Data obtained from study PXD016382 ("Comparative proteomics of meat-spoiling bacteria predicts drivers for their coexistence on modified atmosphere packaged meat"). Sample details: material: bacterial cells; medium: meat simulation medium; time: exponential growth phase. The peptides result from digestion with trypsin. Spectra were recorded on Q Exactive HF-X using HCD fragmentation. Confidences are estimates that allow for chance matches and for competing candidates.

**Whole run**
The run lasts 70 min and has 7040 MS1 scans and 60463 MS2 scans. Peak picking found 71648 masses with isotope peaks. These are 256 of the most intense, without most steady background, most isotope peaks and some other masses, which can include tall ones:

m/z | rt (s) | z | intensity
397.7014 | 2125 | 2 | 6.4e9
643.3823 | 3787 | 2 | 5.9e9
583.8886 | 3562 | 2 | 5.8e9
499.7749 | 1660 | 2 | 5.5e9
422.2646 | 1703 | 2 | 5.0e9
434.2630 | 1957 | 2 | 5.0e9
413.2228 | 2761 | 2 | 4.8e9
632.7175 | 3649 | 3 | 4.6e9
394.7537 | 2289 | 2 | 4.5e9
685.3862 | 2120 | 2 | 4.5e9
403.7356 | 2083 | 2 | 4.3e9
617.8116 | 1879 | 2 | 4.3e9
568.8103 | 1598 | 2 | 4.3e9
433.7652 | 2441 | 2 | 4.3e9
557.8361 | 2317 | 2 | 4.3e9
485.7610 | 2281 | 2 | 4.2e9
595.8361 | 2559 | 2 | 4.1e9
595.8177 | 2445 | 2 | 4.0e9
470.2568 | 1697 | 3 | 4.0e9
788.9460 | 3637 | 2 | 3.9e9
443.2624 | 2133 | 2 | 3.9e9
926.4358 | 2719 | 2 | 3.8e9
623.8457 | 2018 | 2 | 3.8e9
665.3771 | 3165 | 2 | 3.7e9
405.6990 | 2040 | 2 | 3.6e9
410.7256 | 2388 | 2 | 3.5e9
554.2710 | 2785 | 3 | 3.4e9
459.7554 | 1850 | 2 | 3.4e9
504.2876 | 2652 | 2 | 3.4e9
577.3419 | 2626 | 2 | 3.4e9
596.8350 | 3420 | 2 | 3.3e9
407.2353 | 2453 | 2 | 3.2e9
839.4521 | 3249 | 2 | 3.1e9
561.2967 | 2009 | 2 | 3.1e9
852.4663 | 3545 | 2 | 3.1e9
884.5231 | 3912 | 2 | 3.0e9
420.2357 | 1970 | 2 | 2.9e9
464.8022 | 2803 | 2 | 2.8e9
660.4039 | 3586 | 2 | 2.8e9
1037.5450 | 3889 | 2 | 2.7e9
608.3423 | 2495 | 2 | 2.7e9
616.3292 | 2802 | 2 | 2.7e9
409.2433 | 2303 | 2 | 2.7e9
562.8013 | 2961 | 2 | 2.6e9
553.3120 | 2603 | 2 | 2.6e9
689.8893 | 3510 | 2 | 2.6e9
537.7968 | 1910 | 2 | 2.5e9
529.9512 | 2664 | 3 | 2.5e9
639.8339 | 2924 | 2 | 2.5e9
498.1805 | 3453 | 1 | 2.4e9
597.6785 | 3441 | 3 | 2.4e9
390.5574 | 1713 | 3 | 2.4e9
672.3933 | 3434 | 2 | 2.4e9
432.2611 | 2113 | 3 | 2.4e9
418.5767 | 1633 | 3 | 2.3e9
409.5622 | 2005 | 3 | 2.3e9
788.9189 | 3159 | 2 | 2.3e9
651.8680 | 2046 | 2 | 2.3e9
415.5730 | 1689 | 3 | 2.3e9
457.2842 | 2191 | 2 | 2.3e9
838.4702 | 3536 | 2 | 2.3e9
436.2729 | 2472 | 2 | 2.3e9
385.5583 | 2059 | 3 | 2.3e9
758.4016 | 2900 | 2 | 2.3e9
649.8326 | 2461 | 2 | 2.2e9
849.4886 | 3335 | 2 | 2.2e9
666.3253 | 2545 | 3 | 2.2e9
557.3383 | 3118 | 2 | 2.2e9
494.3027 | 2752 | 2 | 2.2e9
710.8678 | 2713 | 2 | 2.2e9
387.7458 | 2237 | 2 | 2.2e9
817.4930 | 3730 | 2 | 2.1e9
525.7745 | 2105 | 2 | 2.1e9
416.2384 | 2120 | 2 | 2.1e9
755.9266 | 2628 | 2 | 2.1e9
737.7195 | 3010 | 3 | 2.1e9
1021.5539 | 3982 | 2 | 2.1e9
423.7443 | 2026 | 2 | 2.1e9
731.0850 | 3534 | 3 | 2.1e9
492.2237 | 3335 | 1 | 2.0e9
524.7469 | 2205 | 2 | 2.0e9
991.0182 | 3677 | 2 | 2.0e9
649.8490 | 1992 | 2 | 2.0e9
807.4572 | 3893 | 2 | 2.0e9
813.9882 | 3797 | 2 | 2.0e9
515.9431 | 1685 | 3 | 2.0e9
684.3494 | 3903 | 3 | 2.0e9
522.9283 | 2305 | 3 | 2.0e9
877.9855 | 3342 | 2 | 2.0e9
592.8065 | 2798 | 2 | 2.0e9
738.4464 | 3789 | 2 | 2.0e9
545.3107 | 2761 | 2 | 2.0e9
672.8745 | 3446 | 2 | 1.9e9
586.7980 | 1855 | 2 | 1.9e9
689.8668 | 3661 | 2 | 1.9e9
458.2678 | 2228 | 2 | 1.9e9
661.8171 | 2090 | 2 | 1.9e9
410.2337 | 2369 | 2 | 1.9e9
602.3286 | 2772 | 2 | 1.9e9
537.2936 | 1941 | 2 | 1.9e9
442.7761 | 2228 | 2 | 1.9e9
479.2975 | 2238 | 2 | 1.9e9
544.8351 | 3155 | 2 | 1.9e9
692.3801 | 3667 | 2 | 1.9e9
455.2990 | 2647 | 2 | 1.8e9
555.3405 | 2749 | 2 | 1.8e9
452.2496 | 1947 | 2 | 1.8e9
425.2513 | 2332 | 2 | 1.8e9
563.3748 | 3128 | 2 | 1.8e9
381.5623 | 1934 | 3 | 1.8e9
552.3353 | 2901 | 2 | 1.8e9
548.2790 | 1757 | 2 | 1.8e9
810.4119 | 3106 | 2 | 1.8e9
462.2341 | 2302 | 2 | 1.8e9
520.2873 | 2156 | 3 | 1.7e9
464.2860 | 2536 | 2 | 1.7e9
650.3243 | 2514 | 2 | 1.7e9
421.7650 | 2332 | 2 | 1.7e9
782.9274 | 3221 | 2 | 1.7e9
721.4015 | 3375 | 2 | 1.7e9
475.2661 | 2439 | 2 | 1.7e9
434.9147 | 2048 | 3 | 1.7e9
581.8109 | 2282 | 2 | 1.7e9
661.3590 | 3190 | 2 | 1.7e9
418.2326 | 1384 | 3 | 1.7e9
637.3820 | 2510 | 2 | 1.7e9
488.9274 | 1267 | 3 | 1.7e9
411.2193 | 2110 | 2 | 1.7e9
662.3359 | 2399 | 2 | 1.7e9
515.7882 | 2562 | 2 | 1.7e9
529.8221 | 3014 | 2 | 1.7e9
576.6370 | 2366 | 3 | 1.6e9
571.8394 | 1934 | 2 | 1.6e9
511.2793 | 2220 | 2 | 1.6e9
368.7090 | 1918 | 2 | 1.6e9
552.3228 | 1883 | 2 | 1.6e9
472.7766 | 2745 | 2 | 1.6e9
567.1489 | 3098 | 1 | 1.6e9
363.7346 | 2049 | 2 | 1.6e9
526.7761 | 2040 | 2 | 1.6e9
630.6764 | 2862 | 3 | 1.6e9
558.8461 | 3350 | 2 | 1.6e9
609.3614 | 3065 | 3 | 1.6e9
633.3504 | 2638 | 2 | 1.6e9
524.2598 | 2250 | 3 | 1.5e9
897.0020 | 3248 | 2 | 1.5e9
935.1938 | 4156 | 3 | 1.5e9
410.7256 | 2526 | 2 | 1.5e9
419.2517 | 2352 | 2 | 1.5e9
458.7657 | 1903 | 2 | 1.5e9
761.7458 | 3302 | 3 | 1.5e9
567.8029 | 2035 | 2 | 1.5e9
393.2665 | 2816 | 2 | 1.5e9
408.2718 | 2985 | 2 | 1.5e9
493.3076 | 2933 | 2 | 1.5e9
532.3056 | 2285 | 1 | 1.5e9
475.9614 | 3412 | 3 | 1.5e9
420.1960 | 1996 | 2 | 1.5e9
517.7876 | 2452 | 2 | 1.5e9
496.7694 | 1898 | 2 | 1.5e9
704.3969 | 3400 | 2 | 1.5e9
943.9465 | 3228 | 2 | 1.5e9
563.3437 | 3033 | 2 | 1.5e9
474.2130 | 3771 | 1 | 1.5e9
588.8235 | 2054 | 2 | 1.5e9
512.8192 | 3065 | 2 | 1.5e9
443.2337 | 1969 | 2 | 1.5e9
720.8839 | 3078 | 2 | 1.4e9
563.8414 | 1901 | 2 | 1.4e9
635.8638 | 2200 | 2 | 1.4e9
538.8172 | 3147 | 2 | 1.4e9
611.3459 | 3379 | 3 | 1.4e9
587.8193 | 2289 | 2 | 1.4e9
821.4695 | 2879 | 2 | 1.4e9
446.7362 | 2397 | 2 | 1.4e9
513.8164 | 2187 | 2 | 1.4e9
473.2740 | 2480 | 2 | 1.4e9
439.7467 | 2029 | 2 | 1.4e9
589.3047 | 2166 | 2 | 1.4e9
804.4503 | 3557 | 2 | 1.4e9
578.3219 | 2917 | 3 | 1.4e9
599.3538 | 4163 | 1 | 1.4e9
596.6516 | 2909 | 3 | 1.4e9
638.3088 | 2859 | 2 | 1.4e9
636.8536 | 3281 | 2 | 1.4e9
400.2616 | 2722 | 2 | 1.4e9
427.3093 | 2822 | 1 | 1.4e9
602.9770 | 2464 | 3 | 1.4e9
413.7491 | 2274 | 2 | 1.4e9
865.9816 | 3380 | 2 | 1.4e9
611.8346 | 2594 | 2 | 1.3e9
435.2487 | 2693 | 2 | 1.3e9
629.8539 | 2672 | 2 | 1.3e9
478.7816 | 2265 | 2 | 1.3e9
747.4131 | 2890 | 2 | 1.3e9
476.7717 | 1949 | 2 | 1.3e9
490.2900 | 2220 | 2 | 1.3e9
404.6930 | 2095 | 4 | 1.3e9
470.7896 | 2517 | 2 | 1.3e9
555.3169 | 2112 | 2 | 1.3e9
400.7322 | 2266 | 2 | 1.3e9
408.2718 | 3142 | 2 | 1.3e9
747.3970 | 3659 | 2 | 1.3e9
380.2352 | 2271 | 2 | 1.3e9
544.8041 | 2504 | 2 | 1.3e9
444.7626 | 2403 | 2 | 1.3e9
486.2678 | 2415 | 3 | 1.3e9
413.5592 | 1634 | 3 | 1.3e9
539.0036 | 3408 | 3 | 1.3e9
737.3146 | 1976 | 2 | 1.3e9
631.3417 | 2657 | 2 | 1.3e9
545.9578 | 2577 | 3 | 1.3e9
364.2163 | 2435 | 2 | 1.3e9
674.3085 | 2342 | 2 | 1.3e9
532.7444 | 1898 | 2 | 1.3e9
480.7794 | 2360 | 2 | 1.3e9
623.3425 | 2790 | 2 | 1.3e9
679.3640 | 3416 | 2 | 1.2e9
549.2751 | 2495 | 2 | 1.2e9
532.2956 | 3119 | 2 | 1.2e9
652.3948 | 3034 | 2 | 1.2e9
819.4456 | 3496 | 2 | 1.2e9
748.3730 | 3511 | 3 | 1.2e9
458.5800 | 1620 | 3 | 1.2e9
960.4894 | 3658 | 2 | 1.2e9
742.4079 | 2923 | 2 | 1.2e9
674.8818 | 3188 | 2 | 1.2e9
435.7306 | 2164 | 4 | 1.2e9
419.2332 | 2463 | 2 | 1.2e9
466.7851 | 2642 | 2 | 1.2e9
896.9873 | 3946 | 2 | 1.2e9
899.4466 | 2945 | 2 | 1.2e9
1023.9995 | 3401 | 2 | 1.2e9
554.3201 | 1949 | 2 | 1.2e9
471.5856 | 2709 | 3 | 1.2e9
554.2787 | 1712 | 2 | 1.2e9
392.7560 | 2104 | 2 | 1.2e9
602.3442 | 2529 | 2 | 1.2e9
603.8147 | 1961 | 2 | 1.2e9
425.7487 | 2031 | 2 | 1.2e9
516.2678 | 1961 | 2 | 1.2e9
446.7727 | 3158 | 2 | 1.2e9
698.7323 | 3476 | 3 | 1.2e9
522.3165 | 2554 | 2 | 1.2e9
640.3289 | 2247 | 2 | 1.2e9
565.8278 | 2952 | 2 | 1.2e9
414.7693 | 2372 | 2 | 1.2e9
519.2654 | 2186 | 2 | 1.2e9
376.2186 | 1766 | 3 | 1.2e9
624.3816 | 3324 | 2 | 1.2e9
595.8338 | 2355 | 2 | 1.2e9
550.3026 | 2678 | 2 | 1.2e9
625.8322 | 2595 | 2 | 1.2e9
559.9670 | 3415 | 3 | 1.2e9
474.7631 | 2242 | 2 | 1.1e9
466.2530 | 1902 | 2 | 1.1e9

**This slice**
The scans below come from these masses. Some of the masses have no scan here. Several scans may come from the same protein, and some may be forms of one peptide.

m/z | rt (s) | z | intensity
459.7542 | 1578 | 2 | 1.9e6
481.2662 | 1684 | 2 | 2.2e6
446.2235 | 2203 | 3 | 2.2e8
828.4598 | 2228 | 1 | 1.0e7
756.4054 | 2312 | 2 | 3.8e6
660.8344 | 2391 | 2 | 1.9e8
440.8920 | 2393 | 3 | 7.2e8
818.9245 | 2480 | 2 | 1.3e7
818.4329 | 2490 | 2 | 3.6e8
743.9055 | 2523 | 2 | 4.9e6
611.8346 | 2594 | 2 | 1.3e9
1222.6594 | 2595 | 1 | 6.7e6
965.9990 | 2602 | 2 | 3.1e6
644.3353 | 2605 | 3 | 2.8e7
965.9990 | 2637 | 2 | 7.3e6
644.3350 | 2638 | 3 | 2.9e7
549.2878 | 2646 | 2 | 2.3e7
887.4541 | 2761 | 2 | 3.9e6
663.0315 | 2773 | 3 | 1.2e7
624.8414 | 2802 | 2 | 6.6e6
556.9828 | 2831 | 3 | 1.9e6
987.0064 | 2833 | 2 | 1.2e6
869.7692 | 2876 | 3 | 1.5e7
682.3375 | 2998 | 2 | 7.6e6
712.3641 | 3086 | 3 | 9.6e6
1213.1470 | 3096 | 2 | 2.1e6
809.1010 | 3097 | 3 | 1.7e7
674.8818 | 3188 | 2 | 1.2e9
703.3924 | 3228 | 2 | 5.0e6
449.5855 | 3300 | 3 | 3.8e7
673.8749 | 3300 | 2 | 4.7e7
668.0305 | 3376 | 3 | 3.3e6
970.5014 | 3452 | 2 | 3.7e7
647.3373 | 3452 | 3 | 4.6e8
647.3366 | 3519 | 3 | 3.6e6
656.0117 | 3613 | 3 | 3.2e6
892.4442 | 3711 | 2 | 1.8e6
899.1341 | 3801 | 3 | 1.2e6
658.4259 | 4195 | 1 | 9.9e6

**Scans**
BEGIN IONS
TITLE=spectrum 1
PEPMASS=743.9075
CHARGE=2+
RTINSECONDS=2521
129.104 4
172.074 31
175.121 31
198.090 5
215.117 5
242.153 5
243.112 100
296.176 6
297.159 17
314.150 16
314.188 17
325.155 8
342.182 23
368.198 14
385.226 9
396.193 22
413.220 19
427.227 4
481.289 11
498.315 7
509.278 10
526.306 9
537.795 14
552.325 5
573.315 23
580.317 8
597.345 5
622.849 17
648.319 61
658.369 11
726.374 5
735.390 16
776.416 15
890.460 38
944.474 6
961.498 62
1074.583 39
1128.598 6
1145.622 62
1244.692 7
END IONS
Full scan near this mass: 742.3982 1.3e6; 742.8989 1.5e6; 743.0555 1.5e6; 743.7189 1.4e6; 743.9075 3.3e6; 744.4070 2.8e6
Assignment: GNAVALANKPNFDR (0.99)
Interpreted peaks: b3 (243.112), y10 (1145.622), y8 (961.498), y5 (648.319), y9 (1074.583), y7 (890.460), y1 (175.121), b2 (172.074), y10(2+) (573.315), b4 (342.182), b5-17 (396.193), b5 (413.220), a4 (314.188), y11(2+) (622.849), p-17(2+) (735.390), y6 (776.416), y9(2+) (537.795), y12(2+) (658.369), b6-17 (509.278), b6 (526.306), a5 (385.226), b7-17 (580.317), b4-17 (325.155), y11 (1244.692), y10-17 (1128.598), y8-17 (944.474), b7 (597.345), internal AVA (242.153), a3 (215.117)

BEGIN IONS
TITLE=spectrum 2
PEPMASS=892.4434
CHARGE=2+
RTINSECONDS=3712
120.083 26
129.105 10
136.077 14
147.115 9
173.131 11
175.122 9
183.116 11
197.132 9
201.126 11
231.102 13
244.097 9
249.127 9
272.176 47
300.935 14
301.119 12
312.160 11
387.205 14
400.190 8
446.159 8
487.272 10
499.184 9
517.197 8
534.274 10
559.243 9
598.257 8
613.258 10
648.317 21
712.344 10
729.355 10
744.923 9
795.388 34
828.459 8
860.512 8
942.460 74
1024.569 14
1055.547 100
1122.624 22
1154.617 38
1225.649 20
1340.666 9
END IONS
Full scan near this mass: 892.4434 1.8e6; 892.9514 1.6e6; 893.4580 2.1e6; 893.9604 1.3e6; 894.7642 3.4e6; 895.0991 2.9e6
Assignment: LSENDAVIFFNFRPD (0.99)
Interpreted peaks: y8 (1055.547), y7 (942.460), y9 (1154.617), y6 (795.388), immonium F (120.083), y5 (648.317), y10 (1225.649), y3 (387.205), y2 (231.102), internal NDA (301.119), a2 (173.131), b2-18 (183.116), b2 (201.126), b3-18 (312.160), b6-17 (613.258), b7 (729.355), y4 (534.274), b5 (559.243), y11 (1340.666), internal EN (244.097), internal SEND (446.159), internal NDAV (400.190)

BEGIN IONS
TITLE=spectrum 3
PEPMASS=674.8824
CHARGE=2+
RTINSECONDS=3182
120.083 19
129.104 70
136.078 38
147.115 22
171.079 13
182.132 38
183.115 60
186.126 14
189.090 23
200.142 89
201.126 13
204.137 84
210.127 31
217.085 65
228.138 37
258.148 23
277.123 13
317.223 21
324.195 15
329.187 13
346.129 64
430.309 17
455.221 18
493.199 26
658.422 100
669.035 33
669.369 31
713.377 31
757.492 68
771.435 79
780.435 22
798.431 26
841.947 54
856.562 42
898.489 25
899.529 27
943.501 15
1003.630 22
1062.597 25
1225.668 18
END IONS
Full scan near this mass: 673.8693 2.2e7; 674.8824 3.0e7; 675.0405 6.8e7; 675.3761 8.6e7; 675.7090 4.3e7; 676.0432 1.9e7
Assignment: TDEFVVPTVITK (0.99)
Interpreted peaks: y6 (658.422), y1-18 (129.104), y7 (757.492), b2 (217.085), b3 (346.129), y8 (856.562), b4 (493.199), a2 (189.090), y9 (1003.630), y1 (147.115), immonium F (120.083)
Another precursor seems to contribute: QVISGIAEYYKPEDLIGK, 3+, precursor 675.04. Ions: y2 (204.137), b2 (228.138), y3 (317.223), y4 (430.309), y7 (771.435), y8 (899.529), y9 (1062.597), y10 (1225.668)

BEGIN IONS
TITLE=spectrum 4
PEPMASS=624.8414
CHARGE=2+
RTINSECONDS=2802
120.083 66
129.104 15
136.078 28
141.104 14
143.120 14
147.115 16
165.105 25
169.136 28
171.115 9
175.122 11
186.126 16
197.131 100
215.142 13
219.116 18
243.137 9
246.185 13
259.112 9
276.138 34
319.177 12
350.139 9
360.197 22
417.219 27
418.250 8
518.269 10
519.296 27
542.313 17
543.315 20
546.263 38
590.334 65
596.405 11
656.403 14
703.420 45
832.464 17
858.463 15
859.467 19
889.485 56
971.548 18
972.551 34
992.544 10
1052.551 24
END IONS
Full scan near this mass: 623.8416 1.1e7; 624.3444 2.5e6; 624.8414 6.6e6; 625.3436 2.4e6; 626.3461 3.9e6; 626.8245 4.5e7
Assignment: (+26.02)-LGYGEIATVSGR (0.90)
Interpreted peaks: b2 (197.131), y6 (590.334), y9 (889.485), y7 (703.420), b5 (546.263), a2 (169.136), immonium Y (136.078), y5 (519.296), b4 (417.219), y10 (1052.551), b3 (360.197), y8 (832.464), internal EI-28 (215.142), y3 (319.177), y1 (175.122), y10-17(2+) (518.269), internal EI (243.137), internal YGE (350.139), y4 (418.250)

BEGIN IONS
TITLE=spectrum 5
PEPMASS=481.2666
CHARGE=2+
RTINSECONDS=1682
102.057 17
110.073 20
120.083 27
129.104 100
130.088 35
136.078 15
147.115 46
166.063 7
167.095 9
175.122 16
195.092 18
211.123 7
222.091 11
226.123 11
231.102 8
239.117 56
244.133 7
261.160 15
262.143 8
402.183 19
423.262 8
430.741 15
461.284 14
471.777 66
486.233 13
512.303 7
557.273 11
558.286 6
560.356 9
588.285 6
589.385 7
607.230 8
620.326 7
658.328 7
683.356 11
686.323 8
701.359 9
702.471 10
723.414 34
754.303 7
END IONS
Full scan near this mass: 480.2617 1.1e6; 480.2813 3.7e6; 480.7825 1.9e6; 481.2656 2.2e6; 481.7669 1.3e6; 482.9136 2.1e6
Assignment: THYVSLNK (0.99)
Interpreted peaks: y1-18 (129.104), b2 (239.117), y1 (147.115), y1-17 (130.088), y6 (723.414), immonium H (110.073), b3 (402.183), y2 (261.160), y7(2+) (430.741), immonium Y (136.078), b6-18 (683.356), a2 (211.123), y2-17 (244.133), b5 (588.285)

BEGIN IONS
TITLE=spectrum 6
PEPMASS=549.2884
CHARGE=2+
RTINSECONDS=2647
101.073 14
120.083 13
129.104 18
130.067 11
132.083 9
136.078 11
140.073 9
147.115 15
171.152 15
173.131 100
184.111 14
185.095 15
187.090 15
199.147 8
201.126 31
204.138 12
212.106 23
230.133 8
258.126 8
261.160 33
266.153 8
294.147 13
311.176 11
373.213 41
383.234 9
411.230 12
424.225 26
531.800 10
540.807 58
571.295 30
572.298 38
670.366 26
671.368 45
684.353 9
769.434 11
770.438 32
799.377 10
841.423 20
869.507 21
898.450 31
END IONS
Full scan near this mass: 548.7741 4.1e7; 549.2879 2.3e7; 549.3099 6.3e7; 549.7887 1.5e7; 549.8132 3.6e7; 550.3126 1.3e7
Assignment: TVVDYFPEK (0.90)
Interpreted peaks: a2 (173.131), y3 (373.213), b2 (201.126), y1 (147.115), immonium F (120.083), immonium Y (136.078)

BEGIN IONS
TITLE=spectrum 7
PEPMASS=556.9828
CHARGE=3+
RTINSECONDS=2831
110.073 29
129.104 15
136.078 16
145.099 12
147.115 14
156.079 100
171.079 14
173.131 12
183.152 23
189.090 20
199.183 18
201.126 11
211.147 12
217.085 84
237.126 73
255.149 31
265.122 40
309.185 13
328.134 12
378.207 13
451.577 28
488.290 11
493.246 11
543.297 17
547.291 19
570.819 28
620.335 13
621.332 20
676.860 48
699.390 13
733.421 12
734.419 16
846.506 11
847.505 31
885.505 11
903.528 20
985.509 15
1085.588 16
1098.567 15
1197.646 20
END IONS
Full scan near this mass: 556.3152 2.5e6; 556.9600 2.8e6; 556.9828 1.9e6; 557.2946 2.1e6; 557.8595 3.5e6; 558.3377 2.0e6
Assignment: ATVAQLPDHIVVSYR (0.60) / something unlisted (0.40)
Interpreted peaks: immonium H (110.073), y9(2+) (543.297), immonium Y (136.078), y9 (1085.588), y12(2+) (699.390), a2 (145.099)

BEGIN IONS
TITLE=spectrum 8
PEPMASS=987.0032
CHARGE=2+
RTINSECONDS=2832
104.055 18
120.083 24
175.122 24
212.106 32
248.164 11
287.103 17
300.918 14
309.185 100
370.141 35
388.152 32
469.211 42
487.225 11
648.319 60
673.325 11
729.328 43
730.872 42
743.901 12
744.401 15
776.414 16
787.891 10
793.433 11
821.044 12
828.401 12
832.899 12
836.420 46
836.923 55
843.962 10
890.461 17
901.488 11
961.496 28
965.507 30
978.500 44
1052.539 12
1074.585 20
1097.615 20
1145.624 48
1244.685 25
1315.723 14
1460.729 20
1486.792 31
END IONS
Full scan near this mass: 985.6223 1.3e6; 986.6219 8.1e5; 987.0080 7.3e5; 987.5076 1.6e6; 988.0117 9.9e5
Compared with scan 1, the neutral mass is about 486.19 Da heavier. The peaks in common include that scan's y1, y5, y6, y7, y8, y9, y10 and y11.
Assignment: (+43.01)-NETVGNAVALANKPNFDR (0.85) / something unlisted (0.15)
Interpreted peaks: y5 (648.319), y10 (1145.624), p-17(2+) (978.500), b7 (729.328), b4-18 (469.211), b3-18 (370.141), b3 (388.152), internal PN (212.106), y14 (1486.792), y8 (961.496), y11 (1244.685), y1 (175.122), immonium F (120.083), y9 (1074.585), y7 (890.461), b2 (287.103), y6 (776.414), y14(2+) 13C (744.401), y12 (1315.723), y14(2+) (743.901), b8 (828.401), b4 (487.225), y15(2+) (793.433), y16(2+) (843.962)

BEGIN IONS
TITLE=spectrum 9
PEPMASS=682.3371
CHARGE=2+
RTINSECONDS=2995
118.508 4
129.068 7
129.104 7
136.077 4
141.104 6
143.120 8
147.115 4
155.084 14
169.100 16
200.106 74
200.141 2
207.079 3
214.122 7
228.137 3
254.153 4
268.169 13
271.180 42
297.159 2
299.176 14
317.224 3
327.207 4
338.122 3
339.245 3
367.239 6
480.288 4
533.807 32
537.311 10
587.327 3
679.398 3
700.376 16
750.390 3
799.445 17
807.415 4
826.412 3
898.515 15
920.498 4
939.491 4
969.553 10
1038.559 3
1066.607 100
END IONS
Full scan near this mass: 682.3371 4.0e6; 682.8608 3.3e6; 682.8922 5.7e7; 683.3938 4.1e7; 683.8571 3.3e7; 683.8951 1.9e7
Assignment: none found

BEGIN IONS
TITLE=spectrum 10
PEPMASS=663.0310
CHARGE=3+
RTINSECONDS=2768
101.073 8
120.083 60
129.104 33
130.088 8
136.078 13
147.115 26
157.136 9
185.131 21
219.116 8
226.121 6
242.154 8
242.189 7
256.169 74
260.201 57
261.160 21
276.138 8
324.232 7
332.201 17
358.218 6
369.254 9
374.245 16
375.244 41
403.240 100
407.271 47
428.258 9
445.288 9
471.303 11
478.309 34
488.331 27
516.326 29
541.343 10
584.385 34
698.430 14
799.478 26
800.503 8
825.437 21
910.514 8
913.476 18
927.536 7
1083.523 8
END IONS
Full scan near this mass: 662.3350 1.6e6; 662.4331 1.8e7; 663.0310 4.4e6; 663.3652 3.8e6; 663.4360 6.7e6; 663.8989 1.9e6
Assignment: IDKAIADGEFQTNPILNK (0.99)
Interpreted peaks: internal AIA (256.169), immonium F (120.083), y5 (584.385), y1-18 (129.104), y1 (147.115), y7 (799.478), y2 (261.160), b9 (913.476), y3 (374.245), y6 (698.430), b5 (541.343), b4 (428.258), immonium Q (101.073), y8-17 (910.514), y1-17 (130.088), y8 (927.536), internal PIL (324.232)

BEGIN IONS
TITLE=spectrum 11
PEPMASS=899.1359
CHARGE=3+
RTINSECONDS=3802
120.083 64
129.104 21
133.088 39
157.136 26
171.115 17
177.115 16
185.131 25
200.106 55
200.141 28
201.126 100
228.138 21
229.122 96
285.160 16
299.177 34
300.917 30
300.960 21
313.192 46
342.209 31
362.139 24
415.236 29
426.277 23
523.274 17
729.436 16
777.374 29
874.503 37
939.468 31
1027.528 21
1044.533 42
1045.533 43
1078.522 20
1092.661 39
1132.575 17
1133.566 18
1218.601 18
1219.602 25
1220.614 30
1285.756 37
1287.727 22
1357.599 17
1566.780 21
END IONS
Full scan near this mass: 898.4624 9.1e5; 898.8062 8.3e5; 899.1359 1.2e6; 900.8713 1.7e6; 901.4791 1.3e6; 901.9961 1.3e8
Assignment: AQLLIWLLQTN(+0.98)SGDMTELNHPGGGK with an M+1 precursor (0.25) / AQLLIWLLQTNSGDMTELN(+0.98)HPGGGK with an M+1 precursor (0.20) / AQLLIWLLQ(+0.98)TNSGDMTELNHPGGGK with an M+1 precursor (0.10) / something unlisted (0.45)
Interpreted peaks (top candidate): b2 (200.106), b3 (313.192), y5 (415.236), b4 (426.277), y1-18 (129.104), y20(2+) (1078.522)

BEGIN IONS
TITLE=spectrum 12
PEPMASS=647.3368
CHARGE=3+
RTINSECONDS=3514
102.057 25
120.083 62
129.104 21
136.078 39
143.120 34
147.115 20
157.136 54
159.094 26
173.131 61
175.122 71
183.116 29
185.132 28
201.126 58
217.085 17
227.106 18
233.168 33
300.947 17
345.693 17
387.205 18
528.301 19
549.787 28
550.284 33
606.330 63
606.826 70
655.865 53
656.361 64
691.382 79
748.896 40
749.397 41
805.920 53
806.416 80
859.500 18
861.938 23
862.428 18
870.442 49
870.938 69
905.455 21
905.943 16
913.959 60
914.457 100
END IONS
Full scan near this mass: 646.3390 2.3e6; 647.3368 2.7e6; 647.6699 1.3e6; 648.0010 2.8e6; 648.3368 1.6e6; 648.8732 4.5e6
Assignment: LSENDAVIFFNFRPDR (0.99)
Interpreted peaks: y15(2+) 13C (914.457), y13(2+) 13C (806.416), y11(2+) (691.382), y1 (175.122), y14(2+) 13C (870.938), y10(2+) 13C (656.361), y9(2+) (606.330), immonium F (120.083), a2 (173.131), y15(2+) (913.959), b2 (201.126), y13(2+) (805.920), y10(2+) (655.865), y14(2+) (870.442), y12(2+) 13C (749.397), y12(2+) (748.896), y8(2+) 13C (550.284), b2-18 (183.116), y8(2+) (549.787), immonium E (102.057), y3 (387.205), y5(2+) (345.693), internal SE (217.085)

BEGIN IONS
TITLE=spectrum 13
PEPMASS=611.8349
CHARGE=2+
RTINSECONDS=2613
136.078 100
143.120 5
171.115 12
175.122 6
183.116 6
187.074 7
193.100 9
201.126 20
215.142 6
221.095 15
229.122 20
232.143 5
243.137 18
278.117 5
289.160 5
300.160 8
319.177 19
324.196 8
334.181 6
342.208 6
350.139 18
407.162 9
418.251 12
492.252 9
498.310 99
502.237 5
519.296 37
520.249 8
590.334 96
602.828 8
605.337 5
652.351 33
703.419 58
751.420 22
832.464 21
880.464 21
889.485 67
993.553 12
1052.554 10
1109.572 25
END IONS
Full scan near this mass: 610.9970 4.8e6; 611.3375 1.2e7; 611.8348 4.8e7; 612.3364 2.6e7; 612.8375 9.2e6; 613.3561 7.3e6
Against scan 4, this peptide measures about 26.01 Da lighter. Shared peaks include that scan's y3, y4, y5, y6, y7, y8, y9 and y10. Shifted by that mass: that scan's b2 to 171.115, b3 to 334.181, b5 to 520.249.
Assignment: LGYGEIATVSGR (0.99)
Interpreted peaks: immonium Y (136.078), y6 (590.334), y9 (889.485), y7 (703.419), y5 (519.296), y11 (1109.572), y8 (832.464), internal TV (201.126), y3 (319.177), internal YGE (350.139), internal EI (243.137), internal GY (221.095), y4 (418.251), b2 (171.115), y10 (1052.554), a5 (492.252), internal GYGE (407.162), internal GY-28 (193.100), internal GEI (300.160), p-18(2+) (602.828), b5 (520.249), internal GE (187.074), y1 (175.122), b3 (334.181), internal TV-18 (183.116), internal EI-28 (215.142), y2 (232.143), internal GYG (278.117), b5-18 (502.237), a2 (143.120)

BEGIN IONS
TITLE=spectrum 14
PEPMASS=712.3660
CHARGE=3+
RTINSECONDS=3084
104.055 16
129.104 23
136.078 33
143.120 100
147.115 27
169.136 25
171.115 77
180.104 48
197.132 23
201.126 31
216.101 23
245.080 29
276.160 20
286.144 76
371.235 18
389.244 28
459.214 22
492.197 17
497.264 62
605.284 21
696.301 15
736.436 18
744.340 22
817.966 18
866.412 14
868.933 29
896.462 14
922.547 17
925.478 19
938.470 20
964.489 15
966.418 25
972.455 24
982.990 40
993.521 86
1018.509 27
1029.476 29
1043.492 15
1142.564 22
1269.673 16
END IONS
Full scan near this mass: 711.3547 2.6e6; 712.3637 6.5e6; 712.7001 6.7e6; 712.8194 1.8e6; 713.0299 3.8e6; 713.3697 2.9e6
Assignment: VADIGSDHAYLPC(+57.02)YAIIEK (0.99)
Interpreted peaks: a2 (143.120), y8 (993.521), b2 (171.115), b3 (286.144), y8(2+) (497.264), y17(2+) (982.990), immonium Y (136.078), y15(2+) (868.933), b10 (1029.476), y3 (389.244), y18(2+) (1018.509), y1 (147.115), y1-18 (129.104), b11 (1142.564), internal PC(+57.02)YAI (605.284), y2 (276.160), y16(2+) (925.478), y6 (736.436), y3-18 (371.235), internal PC(+57.02)YA (492.197), y10 (1269.673), y7 (896.462), b9 (866.412)

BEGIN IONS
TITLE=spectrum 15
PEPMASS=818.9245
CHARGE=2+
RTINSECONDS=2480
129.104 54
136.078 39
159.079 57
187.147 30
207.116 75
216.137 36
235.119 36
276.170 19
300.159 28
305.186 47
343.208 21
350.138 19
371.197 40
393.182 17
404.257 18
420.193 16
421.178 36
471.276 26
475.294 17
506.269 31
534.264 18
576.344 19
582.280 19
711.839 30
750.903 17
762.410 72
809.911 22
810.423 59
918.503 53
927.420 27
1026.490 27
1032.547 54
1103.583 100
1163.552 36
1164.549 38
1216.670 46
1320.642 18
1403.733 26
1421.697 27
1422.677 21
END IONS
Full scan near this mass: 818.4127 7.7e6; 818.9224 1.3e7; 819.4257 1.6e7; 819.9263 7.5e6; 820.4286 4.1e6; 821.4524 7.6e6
Assignment: AYN(+0.98)AIANGVGETAVSAK (0.95)
Interpreted peaks: y12 (1103.583), a2 (207.116), y8 (762.410), internal SA (159.079), y1-18 (129.104), y11 (1032.547), y10 (918.503), y3 (305.186), y13 (1216.670), internal N(+0.98)AIA (371.197), immonium Y (136.078), b4 (421.178), a5 (506.269), internal N(+0.98)AI (300.159), y6 (576.344), b3 (350.138), b5 (534.264), y4 (404.257), y5 (475.294), a4 (393.182)

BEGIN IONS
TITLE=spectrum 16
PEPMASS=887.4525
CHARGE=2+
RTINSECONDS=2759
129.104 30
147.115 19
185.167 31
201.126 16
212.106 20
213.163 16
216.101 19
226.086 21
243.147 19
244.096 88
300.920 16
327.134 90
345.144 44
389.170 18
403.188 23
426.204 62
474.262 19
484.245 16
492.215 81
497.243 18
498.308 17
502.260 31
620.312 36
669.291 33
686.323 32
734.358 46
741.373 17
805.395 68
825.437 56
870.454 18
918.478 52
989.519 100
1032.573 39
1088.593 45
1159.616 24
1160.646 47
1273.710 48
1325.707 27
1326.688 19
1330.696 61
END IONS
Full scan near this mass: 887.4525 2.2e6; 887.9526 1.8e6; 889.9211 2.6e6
Assignment: NETVGNAVALANKPNFD (0.99)
Interpreted peaks: y9 (989.519), b3-18 (327.134), b2 (244.096), y4 (492.215), y7 (805.395), b4-18 (426.204), y13 (1330.696), y8 (918.478), y6 (734.358), y10 (1088.593), b3 (345.144), y5 (620.312), b7-17 (669.291), b7 (686.323), y11 (1159.616), b2-18 (226.086), internal PN (212.106), a2 (216.101), internal NK (243.147), internal TV (201.126)

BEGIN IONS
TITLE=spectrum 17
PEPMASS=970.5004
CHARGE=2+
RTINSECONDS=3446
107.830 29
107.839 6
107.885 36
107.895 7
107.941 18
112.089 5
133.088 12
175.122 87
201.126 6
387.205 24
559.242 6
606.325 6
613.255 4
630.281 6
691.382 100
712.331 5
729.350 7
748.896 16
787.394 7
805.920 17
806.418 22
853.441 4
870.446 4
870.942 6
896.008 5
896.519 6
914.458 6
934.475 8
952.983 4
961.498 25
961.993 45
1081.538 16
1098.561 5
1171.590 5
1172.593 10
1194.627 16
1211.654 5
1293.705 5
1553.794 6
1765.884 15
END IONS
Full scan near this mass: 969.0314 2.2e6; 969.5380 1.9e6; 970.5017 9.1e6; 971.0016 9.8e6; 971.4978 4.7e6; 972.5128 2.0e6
Same neutral mass as scan 12, in a different charge state. Recurring here: that scan's b2, y1, y3, y9(2+), y11(2+), y12(2+), y13(2+) and y14(2+).
Assignment: LSENDAVIFFNFRPDR (0.99)
Interpreted peaks: y11(2+) (691.382), y1 (175.122), p-17(2+) (961.993), p-18(2+) (961.498), y3 (387.205), y13(2+) 13C (806.418), y13(2+) (805.920), y9-17 (1194.627), y12(2+) (748.896), y8-17 (1081.538), b15 (1765.884), y7-17 (934.475), b7 (729.350), y6-17 (787.394), b13 (1553.794), y14(2+) 13C (870.942), b5 (559.242), b6 (630.281), b2 (201.126), y9(2+) (606.325), y9 (1211.654), y8 (1098.561), b7-17 (712.331), y10-17 (1293.705), immonium R-17 (112.089), b6-17 (613.255), y14(2+) (870.446)

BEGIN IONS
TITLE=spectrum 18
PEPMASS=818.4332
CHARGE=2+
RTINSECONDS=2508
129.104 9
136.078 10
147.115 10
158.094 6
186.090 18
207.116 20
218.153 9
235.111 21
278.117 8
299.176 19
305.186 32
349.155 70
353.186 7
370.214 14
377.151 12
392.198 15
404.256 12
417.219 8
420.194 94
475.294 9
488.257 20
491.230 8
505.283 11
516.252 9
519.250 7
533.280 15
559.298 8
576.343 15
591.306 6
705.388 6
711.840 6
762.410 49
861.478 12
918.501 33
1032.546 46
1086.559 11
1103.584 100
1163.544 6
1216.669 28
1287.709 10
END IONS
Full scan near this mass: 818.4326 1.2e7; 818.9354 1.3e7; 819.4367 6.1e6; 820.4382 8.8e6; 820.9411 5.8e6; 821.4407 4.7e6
Against scan 15, this peptide measures about 0.98 Da lighter. Recurring here: scan 15's y4, y5, y6, y8, y10, y11, y12 and y13. Moved by the same mass: that scan's b3 to 349.155, b4 to 420.194, b5 to 533.280.
Assignment: AYNAIANGVGETAVSAK (0.99)
Interpreted peaks: y12 (1103.584), b4 (420.194), b3 (349.155), y8 (762.410), y11 (1032.546), y10 (918.501), y3 (305.186), y13 (1216.669), b2 (235.111), a2 (207.116), internal NAI (299.176), internal NA (186.090), b5 (533.280), y6 (576.343), a4 (392.198), internal NAIA (370.214), y4 (404.256), y9 (861.478), a5 (505.283), y12-17 (1086.559), y1 (147.115), y14 (1287.709), immonium Y (136.078), y5 (475.294), y2 (218.153), b5-17 (516.252), y1-18 (129.104), internal YN (278.117), internal NA-28 (158.094), y7 (705.388)

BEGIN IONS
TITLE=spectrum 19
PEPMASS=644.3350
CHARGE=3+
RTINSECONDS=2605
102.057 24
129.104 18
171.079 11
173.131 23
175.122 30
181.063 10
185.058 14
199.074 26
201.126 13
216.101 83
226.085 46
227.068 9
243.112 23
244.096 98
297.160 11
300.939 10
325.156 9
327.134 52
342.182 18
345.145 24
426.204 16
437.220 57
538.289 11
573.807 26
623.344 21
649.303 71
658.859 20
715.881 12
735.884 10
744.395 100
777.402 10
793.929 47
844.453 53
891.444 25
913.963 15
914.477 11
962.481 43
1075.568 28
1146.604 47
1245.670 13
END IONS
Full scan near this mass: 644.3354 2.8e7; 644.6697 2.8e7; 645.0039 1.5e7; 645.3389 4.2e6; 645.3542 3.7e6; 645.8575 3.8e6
Against scan 16, the neutral mass is about 157.09 Da heavier. Recurring here: that scan's b2 and b3. Moved by the same mass: that scan's y4 to 649.303 (y5 here), y5 to 777.402 (y6 here), y6 to 891.444 (y7 here), y7 to 962.481 (y8 here), y8 to 1075.568 (y9 here).
Assignment: NETVGNAVALANKPN(+0.98)FDR (0.98)
Interpreted peaks: y14(2+) (744.395), b2 (244.096), a2 (216.101), y5 (649.303), y3 (437.220), y16(2+) (844.453), b3-18 (327.134), y10 (1146.604), y15(2+) (793.929), b2-18 (226.085), y8 (962.481), y1 (175.122), y9 (1075.568), y10(2+) (573.807), y7 (891.444), b3 (345.145), immonium E (102.057), internal TV-28 (173.131), internal GNA (243.112), y11(2+) (623.344), y12(2+) (658.859), internal VGNA (342.182), b4-18 (426.204), y11 (1245.670), internal TV (201.126), y13(2+) (715.881), y9(2+) (538.289), y14-17(2+) (735.884), y6 (777.402), b2-17 (227.068), y5(2+) (325.156)

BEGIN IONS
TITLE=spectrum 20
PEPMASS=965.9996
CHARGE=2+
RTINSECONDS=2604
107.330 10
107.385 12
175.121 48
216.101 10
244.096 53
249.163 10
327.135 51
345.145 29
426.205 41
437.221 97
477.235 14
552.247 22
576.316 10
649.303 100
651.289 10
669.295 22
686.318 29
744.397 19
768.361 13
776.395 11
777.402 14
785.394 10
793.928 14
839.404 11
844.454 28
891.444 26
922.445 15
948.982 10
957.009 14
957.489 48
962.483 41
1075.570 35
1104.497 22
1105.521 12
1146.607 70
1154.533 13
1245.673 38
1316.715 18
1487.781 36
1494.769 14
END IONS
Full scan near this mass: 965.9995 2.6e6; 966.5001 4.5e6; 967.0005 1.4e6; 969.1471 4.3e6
Same neutral mass as scan 19, in a different charge state and at about the same time. The peaks in common include scan 19's y7, y8, y9, y10, y11, y14(2+), y15(2+) and y16(2+).
Assignment: NETVGNAVALANKPN(+0.98)FDR (0.99)
Interpreted peaks: y5 (649.303), y3 (437.221), y10 (1146.607), b2 (244.096), b3-18 (327.135), p-17(2+) (957.489), y1 (175.121), y8 (962.483), b4-18 (426.205), y11 (1245.673), y14 (1487.781), y9 (1075.570), b3 (345.145), b7 (686.318), y16(2+) (844.454), y7 (891.444), b7-17 (669.295), y4 (552.247), y14(2+) (744.397), y12 (1316.715), y6 (777.402), y15(2+) (793.928), b15 (1494.769), b8-17 (768.361), b9-17 (839.404), b8 (785.394), a2 (216.101)

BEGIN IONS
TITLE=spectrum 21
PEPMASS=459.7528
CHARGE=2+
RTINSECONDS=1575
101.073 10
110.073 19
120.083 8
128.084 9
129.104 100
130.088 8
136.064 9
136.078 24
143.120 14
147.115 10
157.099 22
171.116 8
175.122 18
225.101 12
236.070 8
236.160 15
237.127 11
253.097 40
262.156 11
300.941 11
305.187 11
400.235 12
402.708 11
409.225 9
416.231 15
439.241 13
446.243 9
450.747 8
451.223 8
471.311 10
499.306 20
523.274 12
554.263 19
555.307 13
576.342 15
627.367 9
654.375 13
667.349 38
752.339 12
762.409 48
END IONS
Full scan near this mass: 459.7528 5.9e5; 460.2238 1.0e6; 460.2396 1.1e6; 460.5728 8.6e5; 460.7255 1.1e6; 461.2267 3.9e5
Against scan 18, this peptide measures about 717.36 Da lighter. The peaks in common include scan 18's y1, y3, y6 and y8.
Assignment: GVGETAVSAK (0.65) / something unlisted (0.35)
Interpreted peaks: a2 (129.104), y8 (762.409), b2 (157.099), y6 (576.342), y3 (305.187), y1 (147.115), y1-17 (130.088), p-18(2+) (450.747)

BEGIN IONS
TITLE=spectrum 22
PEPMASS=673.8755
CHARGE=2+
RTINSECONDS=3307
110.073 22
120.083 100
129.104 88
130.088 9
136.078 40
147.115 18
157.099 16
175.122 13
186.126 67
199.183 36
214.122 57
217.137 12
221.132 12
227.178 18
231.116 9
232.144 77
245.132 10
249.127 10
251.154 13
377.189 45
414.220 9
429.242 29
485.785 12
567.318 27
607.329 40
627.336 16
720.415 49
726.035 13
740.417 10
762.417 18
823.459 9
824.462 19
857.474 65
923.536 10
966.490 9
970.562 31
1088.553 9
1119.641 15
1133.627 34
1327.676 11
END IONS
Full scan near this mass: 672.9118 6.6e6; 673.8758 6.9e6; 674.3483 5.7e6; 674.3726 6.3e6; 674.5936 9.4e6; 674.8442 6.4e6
Assignment: NVYLHLFLDGR (0.99)
Interpreted peaks: immonium F (120.083), y2 (232.144), a2 (186.126), y7 (857.474), b2 (214.122), y6 (720.415), b3 (377.189), immonium Y (136.078), y5 (607.329), y9 (1133.627), y8 (970.562), y7(2+) (429.242), y9(2+) (567.318), immonium H (110.073), b5 (627.336), internal LH (251.154), y1 (175.122), y8(2+) (485.785), b6 (740.417), internal YLH (414.220)

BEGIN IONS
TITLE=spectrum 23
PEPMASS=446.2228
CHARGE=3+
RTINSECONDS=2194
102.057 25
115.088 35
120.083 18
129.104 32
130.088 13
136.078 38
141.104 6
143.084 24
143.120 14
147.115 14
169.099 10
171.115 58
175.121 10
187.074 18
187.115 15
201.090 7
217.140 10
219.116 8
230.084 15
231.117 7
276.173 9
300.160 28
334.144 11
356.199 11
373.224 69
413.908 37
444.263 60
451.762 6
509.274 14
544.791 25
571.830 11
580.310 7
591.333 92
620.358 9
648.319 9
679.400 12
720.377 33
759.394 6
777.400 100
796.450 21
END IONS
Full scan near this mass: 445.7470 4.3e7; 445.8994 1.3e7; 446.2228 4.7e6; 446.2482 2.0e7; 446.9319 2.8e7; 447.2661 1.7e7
Assignment: YM(+15.99)AEFPHGQLK (0.60) / something unlisted (0.40)
Interpreted peaks: immonium Y (136.078), immonium F (120.083), y1 (147.115), y1-17 (130.088), y6 (679.400)

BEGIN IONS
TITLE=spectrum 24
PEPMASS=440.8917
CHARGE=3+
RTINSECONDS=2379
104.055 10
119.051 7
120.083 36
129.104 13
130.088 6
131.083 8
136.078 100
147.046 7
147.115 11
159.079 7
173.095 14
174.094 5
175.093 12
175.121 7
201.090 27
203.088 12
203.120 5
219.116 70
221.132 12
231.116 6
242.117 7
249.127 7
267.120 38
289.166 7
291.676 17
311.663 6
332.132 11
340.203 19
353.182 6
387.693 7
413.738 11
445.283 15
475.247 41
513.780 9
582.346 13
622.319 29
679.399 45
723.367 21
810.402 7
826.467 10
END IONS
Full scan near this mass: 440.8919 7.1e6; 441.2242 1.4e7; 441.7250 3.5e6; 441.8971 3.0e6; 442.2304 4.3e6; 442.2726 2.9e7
Assignment: YMAEFPHGQLK (0.99)
Interpreted peaks: immonium Y (136.078), y6 (679.399), a2 (267.120), immonium F (120.083), internal AE (201.090), y6(2+) (340.203), y5(2+) (291.676), y4 (445.283), internal AE-28 (173.095), y1-18 (129.104), y5 (582.346), internal MA-28 (175.093), internal MA (203.088), internal MAE (332.132), y7(2+) (413.738), y1 (147.115), immonium M (104.055), y7 (826.467), y9(2+) (513.780), y1-17 (130.088)
Another precursor seems to contribute: ASTFWNR, 2+, precursor 441.22. Ions: b2 (159.079), y1 (175.121), y2 (289.166), y3 (475.247), y4 (622.319), y5 (723.367), y6 (810.402)

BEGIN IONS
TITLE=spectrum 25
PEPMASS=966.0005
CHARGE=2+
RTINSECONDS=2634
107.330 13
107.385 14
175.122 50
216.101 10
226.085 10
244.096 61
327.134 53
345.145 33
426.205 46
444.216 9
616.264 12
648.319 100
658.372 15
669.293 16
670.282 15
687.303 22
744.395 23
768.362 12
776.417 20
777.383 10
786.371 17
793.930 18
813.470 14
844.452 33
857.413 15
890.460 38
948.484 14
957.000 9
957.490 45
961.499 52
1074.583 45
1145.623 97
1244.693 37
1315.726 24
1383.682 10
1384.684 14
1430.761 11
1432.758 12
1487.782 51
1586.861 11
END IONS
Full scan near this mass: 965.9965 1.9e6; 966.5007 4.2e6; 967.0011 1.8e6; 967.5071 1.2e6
The same precursor as scan 20 and at about the same time. A modification may sit on another residue here, which would move the fragments between the two sites. Recurring here: that scan's b2, b3, y1, y14, y14(2+), y15(2+) and y16(2+).
Assignment: NETVGN(+0.98)AVALANKPNFDR (0.99)
Interpreted peaks: y5 (648.319), y10 (1145.623), b2 (244.096), b3-18 (327.134), y8 (961.499), y14 (1487.782), y1 (175.122), b4-18 (426.205), y9 (1074.583), p-17(2+) (957.490), y7 (890.460), y11 (1244.693), b3 (345.145), y16(2+) (844.452), y12 (1315.726), y14(2+) (744.395), b7 (687.303), y6 (776.417), y15(2+) (793.930), b8 (786.371), b7-18 (669.293), b7-17 (670.282), y12(2+) (658.372), b9 (857.413), b6 (616.264), b8-18 (768.362), y13 (1430.761), y15 (1586.861), b2-18 (226.085), a2 (216.101), b4 (444.216), p-18(2+) (957.000)

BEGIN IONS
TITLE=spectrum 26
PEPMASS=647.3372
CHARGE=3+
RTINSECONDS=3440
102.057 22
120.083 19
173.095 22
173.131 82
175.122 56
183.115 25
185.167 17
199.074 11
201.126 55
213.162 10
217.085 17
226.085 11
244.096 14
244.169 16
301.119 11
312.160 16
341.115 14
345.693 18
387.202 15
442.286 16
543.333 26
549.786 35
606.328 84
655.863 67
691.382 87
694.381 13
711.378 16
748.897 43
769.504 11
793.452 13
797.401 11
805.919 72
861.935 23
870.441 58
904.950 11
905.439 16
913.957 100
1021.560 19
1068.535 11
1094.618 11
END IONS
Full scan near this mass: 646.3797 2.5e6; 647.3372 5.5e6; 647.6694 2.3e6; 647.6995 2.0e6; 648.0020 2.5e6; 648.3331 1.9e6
Same precursor as scan 12. Shared peaks include that scan's y8(2+), y9(2+), y10(2+), y11(2+), y12(2+), y13(2+), y14(2+) and y15(2+).
Assignment: LSENDAVIFFNFRPDR (0.99)
Interpreted peaks: y15(2+) (913.957), y11(2+) (691.382), y9(2+) (606.328), a2 (173.131), y13(2+) (805.919), y10(2+) (655.863), y14(2+) (870.441), y1 (175.122), b2 (201.126), y12(2+) (748.897), y8(2+) (549.786), b2-18 (183.115), y14-17(2+) (861.935), immonium E (102.057), immonium F (120.083), y5(2+) (345.693), internal SE (217.085), internal VI-28 (185.167), b3-18 (312.160), y15-17(2+) (905.439), y3 (387.202), internal EN (244.096), internal EN-18 (226.085), y15-18(2+) (904.950), internal SE-18 (199.074), y13-17(2+) (797.401), internal NDA (301.119), internal VI (213.162)

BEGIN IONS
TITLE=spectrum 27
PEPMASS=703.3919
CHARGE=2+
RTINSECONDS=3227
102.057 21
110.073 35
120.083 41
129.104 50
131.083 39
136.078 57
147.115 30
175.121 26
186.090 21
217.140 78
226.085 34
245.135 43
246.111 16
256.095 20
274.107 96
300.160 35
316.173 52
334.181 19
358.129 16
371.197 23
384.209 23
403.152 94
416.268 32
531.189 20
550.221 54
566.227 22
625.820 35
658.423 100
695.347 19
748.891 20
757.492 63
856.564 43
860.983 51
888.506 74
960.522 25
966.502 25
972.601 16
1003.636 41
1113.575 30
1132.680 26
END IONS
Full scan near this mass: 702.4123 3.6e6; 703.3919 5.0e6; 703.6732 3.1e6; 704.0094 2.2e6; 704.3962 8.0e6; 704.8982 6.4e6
Compared with scan 3, this peptide measures about 57.02 Da heavier. Shared peaks include scan 3's y1, y6, y7, y8 and y9. Shifted by that mass: scan 3's b2 to 274.107, b3 to 403.152, b4 to 550.221.
Assignment: (+57.02)-TDEFVVPTVITK (0.70) / TD(+57.02)EFVVPTVITK (0.05) / something unlisted (0.25)
The fragments leave the site open.
Interpreted peaks (top candidate): y6 (658.423), b2 (274.107), b3 (403.152), y7 (757.492), b4 (550.221), y1-18 (129.104), y8 (856.564), immonium F (120.083), y9 (1003.636), a1 (131.083), y1 (147.115), y10 (1132.680), immonium E (102.057), b2-18 (256.095), a2 (246.111)

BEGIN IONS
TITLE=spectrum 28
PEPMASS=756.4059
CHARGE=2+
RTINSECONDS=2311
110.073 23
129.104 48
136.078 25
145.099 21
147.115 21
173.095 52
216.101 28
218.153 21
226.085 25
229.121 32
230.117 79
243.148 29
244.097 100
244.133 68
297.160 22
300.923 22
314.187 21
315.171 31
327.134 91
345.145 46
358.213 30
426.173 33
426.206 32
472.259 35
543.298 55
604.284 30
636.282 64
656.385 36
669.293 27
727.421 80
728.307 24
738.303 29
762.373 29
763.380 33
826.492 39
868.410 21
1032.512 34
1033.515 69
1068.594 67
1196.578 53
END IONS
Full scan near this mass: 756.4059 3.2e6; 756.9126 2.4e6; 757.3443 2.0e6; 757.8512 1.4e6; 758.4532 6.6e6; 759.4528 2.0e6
Compared with scan 16, this peptide measures about 262.09 Da lighter. Shared peaks include scan 16's b2 and b3. Moved by the same mass: that scan's y4 to 230.117 (y2 here), y5 to 358.213 (y3 here), y6 to 472.259 (y4 here), y7 to 543.298 (y5 here), y8 to 656.385 (y6 here).
Assignment: NETVGNAVALANKPN (0.99)
Interpreted peaks: b2 (244.097), b3-18 (327.134), y7 (727.421), y2 (230.117), y11 (1068.594), y5 (543.298), b3 (345.145), y8 (826.492), y6 (656.385), y4 (472.259), b4-18 (426.206), y3 (358.213), internal NK (243.148), a2 (216.101), b7-17 (669.293), b2-18 (226.085), internal ANK (314.187)

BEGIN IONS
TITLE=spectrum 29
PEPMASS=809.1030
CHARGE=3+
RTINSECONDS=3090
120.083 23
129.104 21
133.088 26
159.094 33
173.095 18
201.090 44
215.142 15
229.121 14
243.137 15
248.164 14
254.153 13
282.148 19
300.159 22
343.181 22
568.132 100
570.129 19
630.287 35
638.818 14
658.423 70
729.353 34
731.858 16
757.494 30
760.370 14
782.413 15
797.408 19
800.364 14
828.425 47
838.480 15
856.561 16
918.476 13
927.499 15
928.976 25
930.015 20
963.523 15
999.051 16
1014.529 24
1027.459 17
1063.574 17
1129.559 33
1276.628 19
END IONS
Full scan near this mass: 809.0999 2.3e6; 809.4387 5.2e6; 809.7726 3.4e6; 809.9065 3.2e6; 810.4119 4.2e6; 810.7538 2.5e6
Against scan 3, the neutral mass is about 1076.54 Da heavier. Shared peaks include scan 3's y6, y7 and y8.
Assignment: EAVEASYAAGKTDEFVVPTVITK (0.90)
Interpreted peaks: y6 (658.423), b2 (201.090), y7 (757.494), immonium F (120.083), b3 (300.159), y1-18 (129.104), b3-18 (282.148), a2 (173.095), y20(2+) (1063.574), y19(2+) (999.051), y8 (856.561), y18(2+) (963.523), y16(2+) (838.480), y2 (248.164)
Another precursor seems to contribute: VGWFDSVVVSHAC(+57.02)R, 2+, precursor 809.91. Ions: b3 (343.181), y5 (630.287), y6 (729.353), y7 (828.425), y8 (927.499), y9 (1014.529), y10 (1129.559), y11 (1276.628)

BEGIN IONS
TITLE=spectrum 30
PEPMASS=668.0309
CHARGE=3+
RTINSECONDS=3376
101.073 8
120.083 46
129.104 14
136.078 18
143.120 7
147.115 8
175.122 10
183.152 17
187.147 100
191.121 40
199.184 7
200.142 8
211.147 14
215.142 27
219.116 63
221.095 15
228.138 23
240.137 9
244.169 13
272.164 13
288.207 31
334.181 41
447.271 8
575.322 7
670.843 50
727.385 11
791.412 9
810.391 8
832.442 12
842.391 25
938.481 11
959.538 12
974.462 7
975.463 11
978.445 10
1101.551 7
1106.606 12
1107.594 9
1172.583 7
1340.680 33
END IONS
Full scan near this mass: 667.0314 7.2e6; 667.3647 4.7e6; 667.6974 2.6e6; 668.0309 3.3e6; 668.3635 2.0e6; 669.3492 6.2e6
Assignment: TLGYLLPAAYFSQESGKR with an M+1 precursor (0.99)
Interpreted peaks: a2 (187.147), y12(2+) (670.843), immonium F (120.083), internal LGY (334.181), y12 (1340.680), b2 (215.142), immonium Y (136.078), internal LP-28 (183.152), internal GY (221.095), internal LP (211.147), a3 (244.169), b3 (272.164), y13(2+) (727.385), y8 (938.481), y1 (175.122), y7 (791.412), internal PAA (240.137), y4 (447.271), immonium Q (101.073), y9 (1101.551), y10 (1172.583)

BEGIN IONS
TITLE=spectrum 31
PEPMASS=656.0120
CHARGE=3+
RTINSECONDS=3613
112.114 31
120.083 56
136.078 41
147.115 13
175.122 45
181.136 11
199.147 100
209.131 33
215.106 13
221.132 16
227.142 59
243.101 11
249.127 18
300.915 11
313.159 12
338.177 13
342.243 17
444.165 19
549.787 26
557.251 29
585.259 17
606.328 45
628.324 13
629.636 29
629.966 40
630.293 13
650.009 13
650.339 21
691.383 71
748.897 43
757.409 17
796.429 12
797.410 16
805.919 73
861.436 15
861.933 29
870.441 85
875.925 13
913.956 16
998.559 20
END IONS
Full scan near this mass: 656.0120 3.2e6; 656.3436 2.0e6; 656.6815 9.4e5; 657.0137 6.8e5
Against scan 26, the neutral mass is about 26.02 Da heavier. Recurring here: scan 26's y1, y8(2+), y9(2+), y11(2+), y12(2+), y13(2+), y14(2+) and y15(2+).
Assignment: (+26.02)-LSENDAVIFFNFRPDR (0.85) / something unlisted (0.15)
Interpreted peaks: a2 (199.147), y14(2+) (870.441), y13(2+) (805.919), y11(2+) (691.383), b2 (227.142), immonium F (120.083), y1 (175.122), y9(2+) (606.328), y12(2+) (748.897), b2-18 (209.131), a1 (112.114), y14-17(2+) (861.933), y8(2+) (549.787), p-18(3+) 13C (650.339), b5 (585.259), y15(2+) (913.956), y13-17(2+) (797.410), y14-18(2+) (861.436), b3-18 (338.177), p-18(3+) (650.009)

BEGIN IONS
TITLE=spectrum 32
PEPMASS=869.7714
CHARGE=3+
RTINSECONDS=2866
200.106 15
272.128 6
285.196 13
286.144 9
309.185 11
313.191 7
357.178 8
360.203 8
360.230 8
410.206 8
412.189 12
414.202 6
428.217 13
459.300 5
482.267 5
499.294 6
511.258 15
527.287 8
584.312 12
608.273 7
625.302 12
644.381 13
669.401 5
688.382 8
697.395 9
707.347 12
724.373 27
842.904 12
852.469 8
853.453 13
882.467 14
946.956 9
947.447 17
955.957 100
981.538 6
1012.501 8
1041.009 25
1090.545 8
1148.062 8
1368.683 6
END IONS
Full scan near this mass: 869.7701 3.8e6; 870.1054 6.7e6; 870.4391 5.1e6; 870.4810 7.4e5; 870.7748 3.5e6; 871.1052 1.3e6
Assignment: AAGLDVGLPEGQMGNSEVGHTNIGAGR (0.90)
Interpreted peaks: y19(2+) (955.957), y21(2+) (1041.009), y19-17(2+) (947.447), b3 (200.106), y9 (882.467), b5 (428.217), a4 (285.196), y17(2+) (842.904), b7 (584.312), internal PEGQ (412.189), b8 (697.395), internal GLD (286.144), y19-18(2+) (946.956), y4 (360.203), y7 (688.382), b5-18 (410.206), y23(2+) (1148.062), y20(2+) (1012.501), y22(2+) (1090.545), b6 (527.287), b4 (313.191), y10 (981.538), internal DVG (272.128), y14 (1368.683), a6 (499.294), y10-18(2+) (482.267), a8 (669.401)

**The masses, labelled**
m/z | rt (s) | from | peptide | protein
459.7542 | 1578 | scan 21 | GVGETAVSAK (uncertain) | pgm, if the peptide is right
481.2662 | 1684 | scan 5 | THYVSLNK | dinG
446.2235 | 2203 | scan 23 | YM(+15.99)AEFPHGQLK (uncertain) | pgm, if the peptide is right
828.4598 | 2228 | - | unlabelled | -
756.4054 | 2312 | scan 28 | NETVGNAVALANKPN | pgm
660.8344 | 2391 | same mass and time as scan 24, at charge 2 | YMAEFPHGQLK | pgm
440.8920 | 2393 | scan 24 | YMAEFPHGQLK | pgm
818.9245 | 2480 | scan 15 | AYN(+0.98)AIANGVGETAVSAK | pgm
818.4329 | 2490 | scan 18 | AYNAIANGVGETAVSAK | pgm
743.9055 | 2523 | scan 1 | GNAVALANKPNFDR | pgm
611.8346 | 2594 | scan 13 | LGYGEIATVSGR | pgm
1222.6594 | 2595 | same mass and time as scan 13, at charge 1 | LGYGEIATVSGR | pgm
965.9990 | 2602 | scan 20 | NETVGNAVALANKPN(+0.98)FDR | pgm
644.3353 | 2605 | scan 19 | NETVGNAVALANKPN(+0.98)FDR | pgm
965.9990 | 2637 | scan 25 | NETVGN(+0.98)AVALANKPNFDR | pgm
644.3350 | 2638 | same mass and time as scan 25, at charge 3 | NETVGN(+0.98)AVALANKPNFDR | pgm
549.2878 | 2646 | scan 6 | TVVDYFPEK | trmK
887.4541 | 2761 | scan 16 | NETVGNAVALANKPNFD | pgm
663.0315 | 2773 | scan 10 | IDKAIADGEFQTNPILNK | pgm
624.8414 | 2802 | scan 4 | (+26.02)-LGYGEIATVSGR | pgm
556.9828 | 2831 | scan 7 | ATVAQLPDHIVVSYR (uncertain) | dinG, if the peptide is right
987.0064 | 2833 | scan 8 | (+43.01)-NETVGNAVALANKPNFDR | pgm
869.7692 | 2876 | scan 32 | AAGLDVGLPEGQMGNSEVGHTNIGAGR | pgm
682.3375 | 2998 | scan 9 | unlabelled | -
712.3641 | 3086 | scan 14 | VADIGSDHAYLPC(+57.02)YAIIEK | trmK
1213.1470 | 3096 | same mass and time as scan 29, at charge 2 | EAVEASYAAGKTDEFVVPTVITK | pgm
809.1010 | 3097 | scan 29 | EAVEASYAAGKTDEFVVPTVITK | pgm
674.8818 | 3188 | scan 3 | TDEFVVPTVITK | pgm
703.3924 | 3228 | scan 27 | (+57.02)-TDEFVVPTVITK (uncertain) | pgm, if the peptide is right
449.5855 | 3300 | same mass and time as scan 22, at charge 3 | NVYLHLFLDGR | pgm
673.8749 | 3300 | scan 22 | NVYLHLFLDGR | pgm
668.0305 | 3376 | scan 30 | TLGYLLPAAYFSQESGKR with an M+1 precursor | dinG
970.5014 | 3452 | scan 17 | LSENDAVIFFNFRPDR | pgm
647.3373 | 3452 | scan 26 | LSENDAVIFFNFRPDR | pgm
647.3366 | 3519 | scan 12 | LSENDAVIFFNFRPDR | pgm
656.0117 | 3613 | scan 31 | (+26.02)-LSENDAVIFFNFRPDR | pgm
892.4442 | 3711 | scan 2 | LSENDAVIFFNFRPD | pgm
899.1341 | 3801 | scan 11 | AQLLIWLLQTN(+0.98)SGDMTELNHPGGGK with an M+1 precursor (only a guess) | dinG, if the peptide is right
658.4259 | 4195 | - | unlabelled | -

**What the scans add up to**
- Scans 1, 2, 3, 4, 8, 10, 12, 13, 15, 16, 17, 18, 19, 20, 22, 24, 25, 26, 28, 29, 31 and 32: 14 peptides of 2,3-bisphosphoglycerate-independent phosphoglycerate mutase (pgm, A0A2X0R8V4). These scans cover residues 18-73, 82-99, 143-153, 174-185, 201-240 and 248-263 of its 509 residues. Scans 21, 23 and 27 may belong here too.
- Scans 5 and 30: 2 peptides of 3'-5' exonuclease DinG (dinG, A0A1D2LZY0). These scans cover residues 293-310 and 349-356 of its 930 residues. Scans 7 and 11 may belong here too.
- Scans 6 and 14: 2 peptides of tRNA (Adenine(22)-N(1))-methyltransferase (trmK, A0A1D2KNF6). These scans cover residues 12-20 and 23-41 of its 233 residues.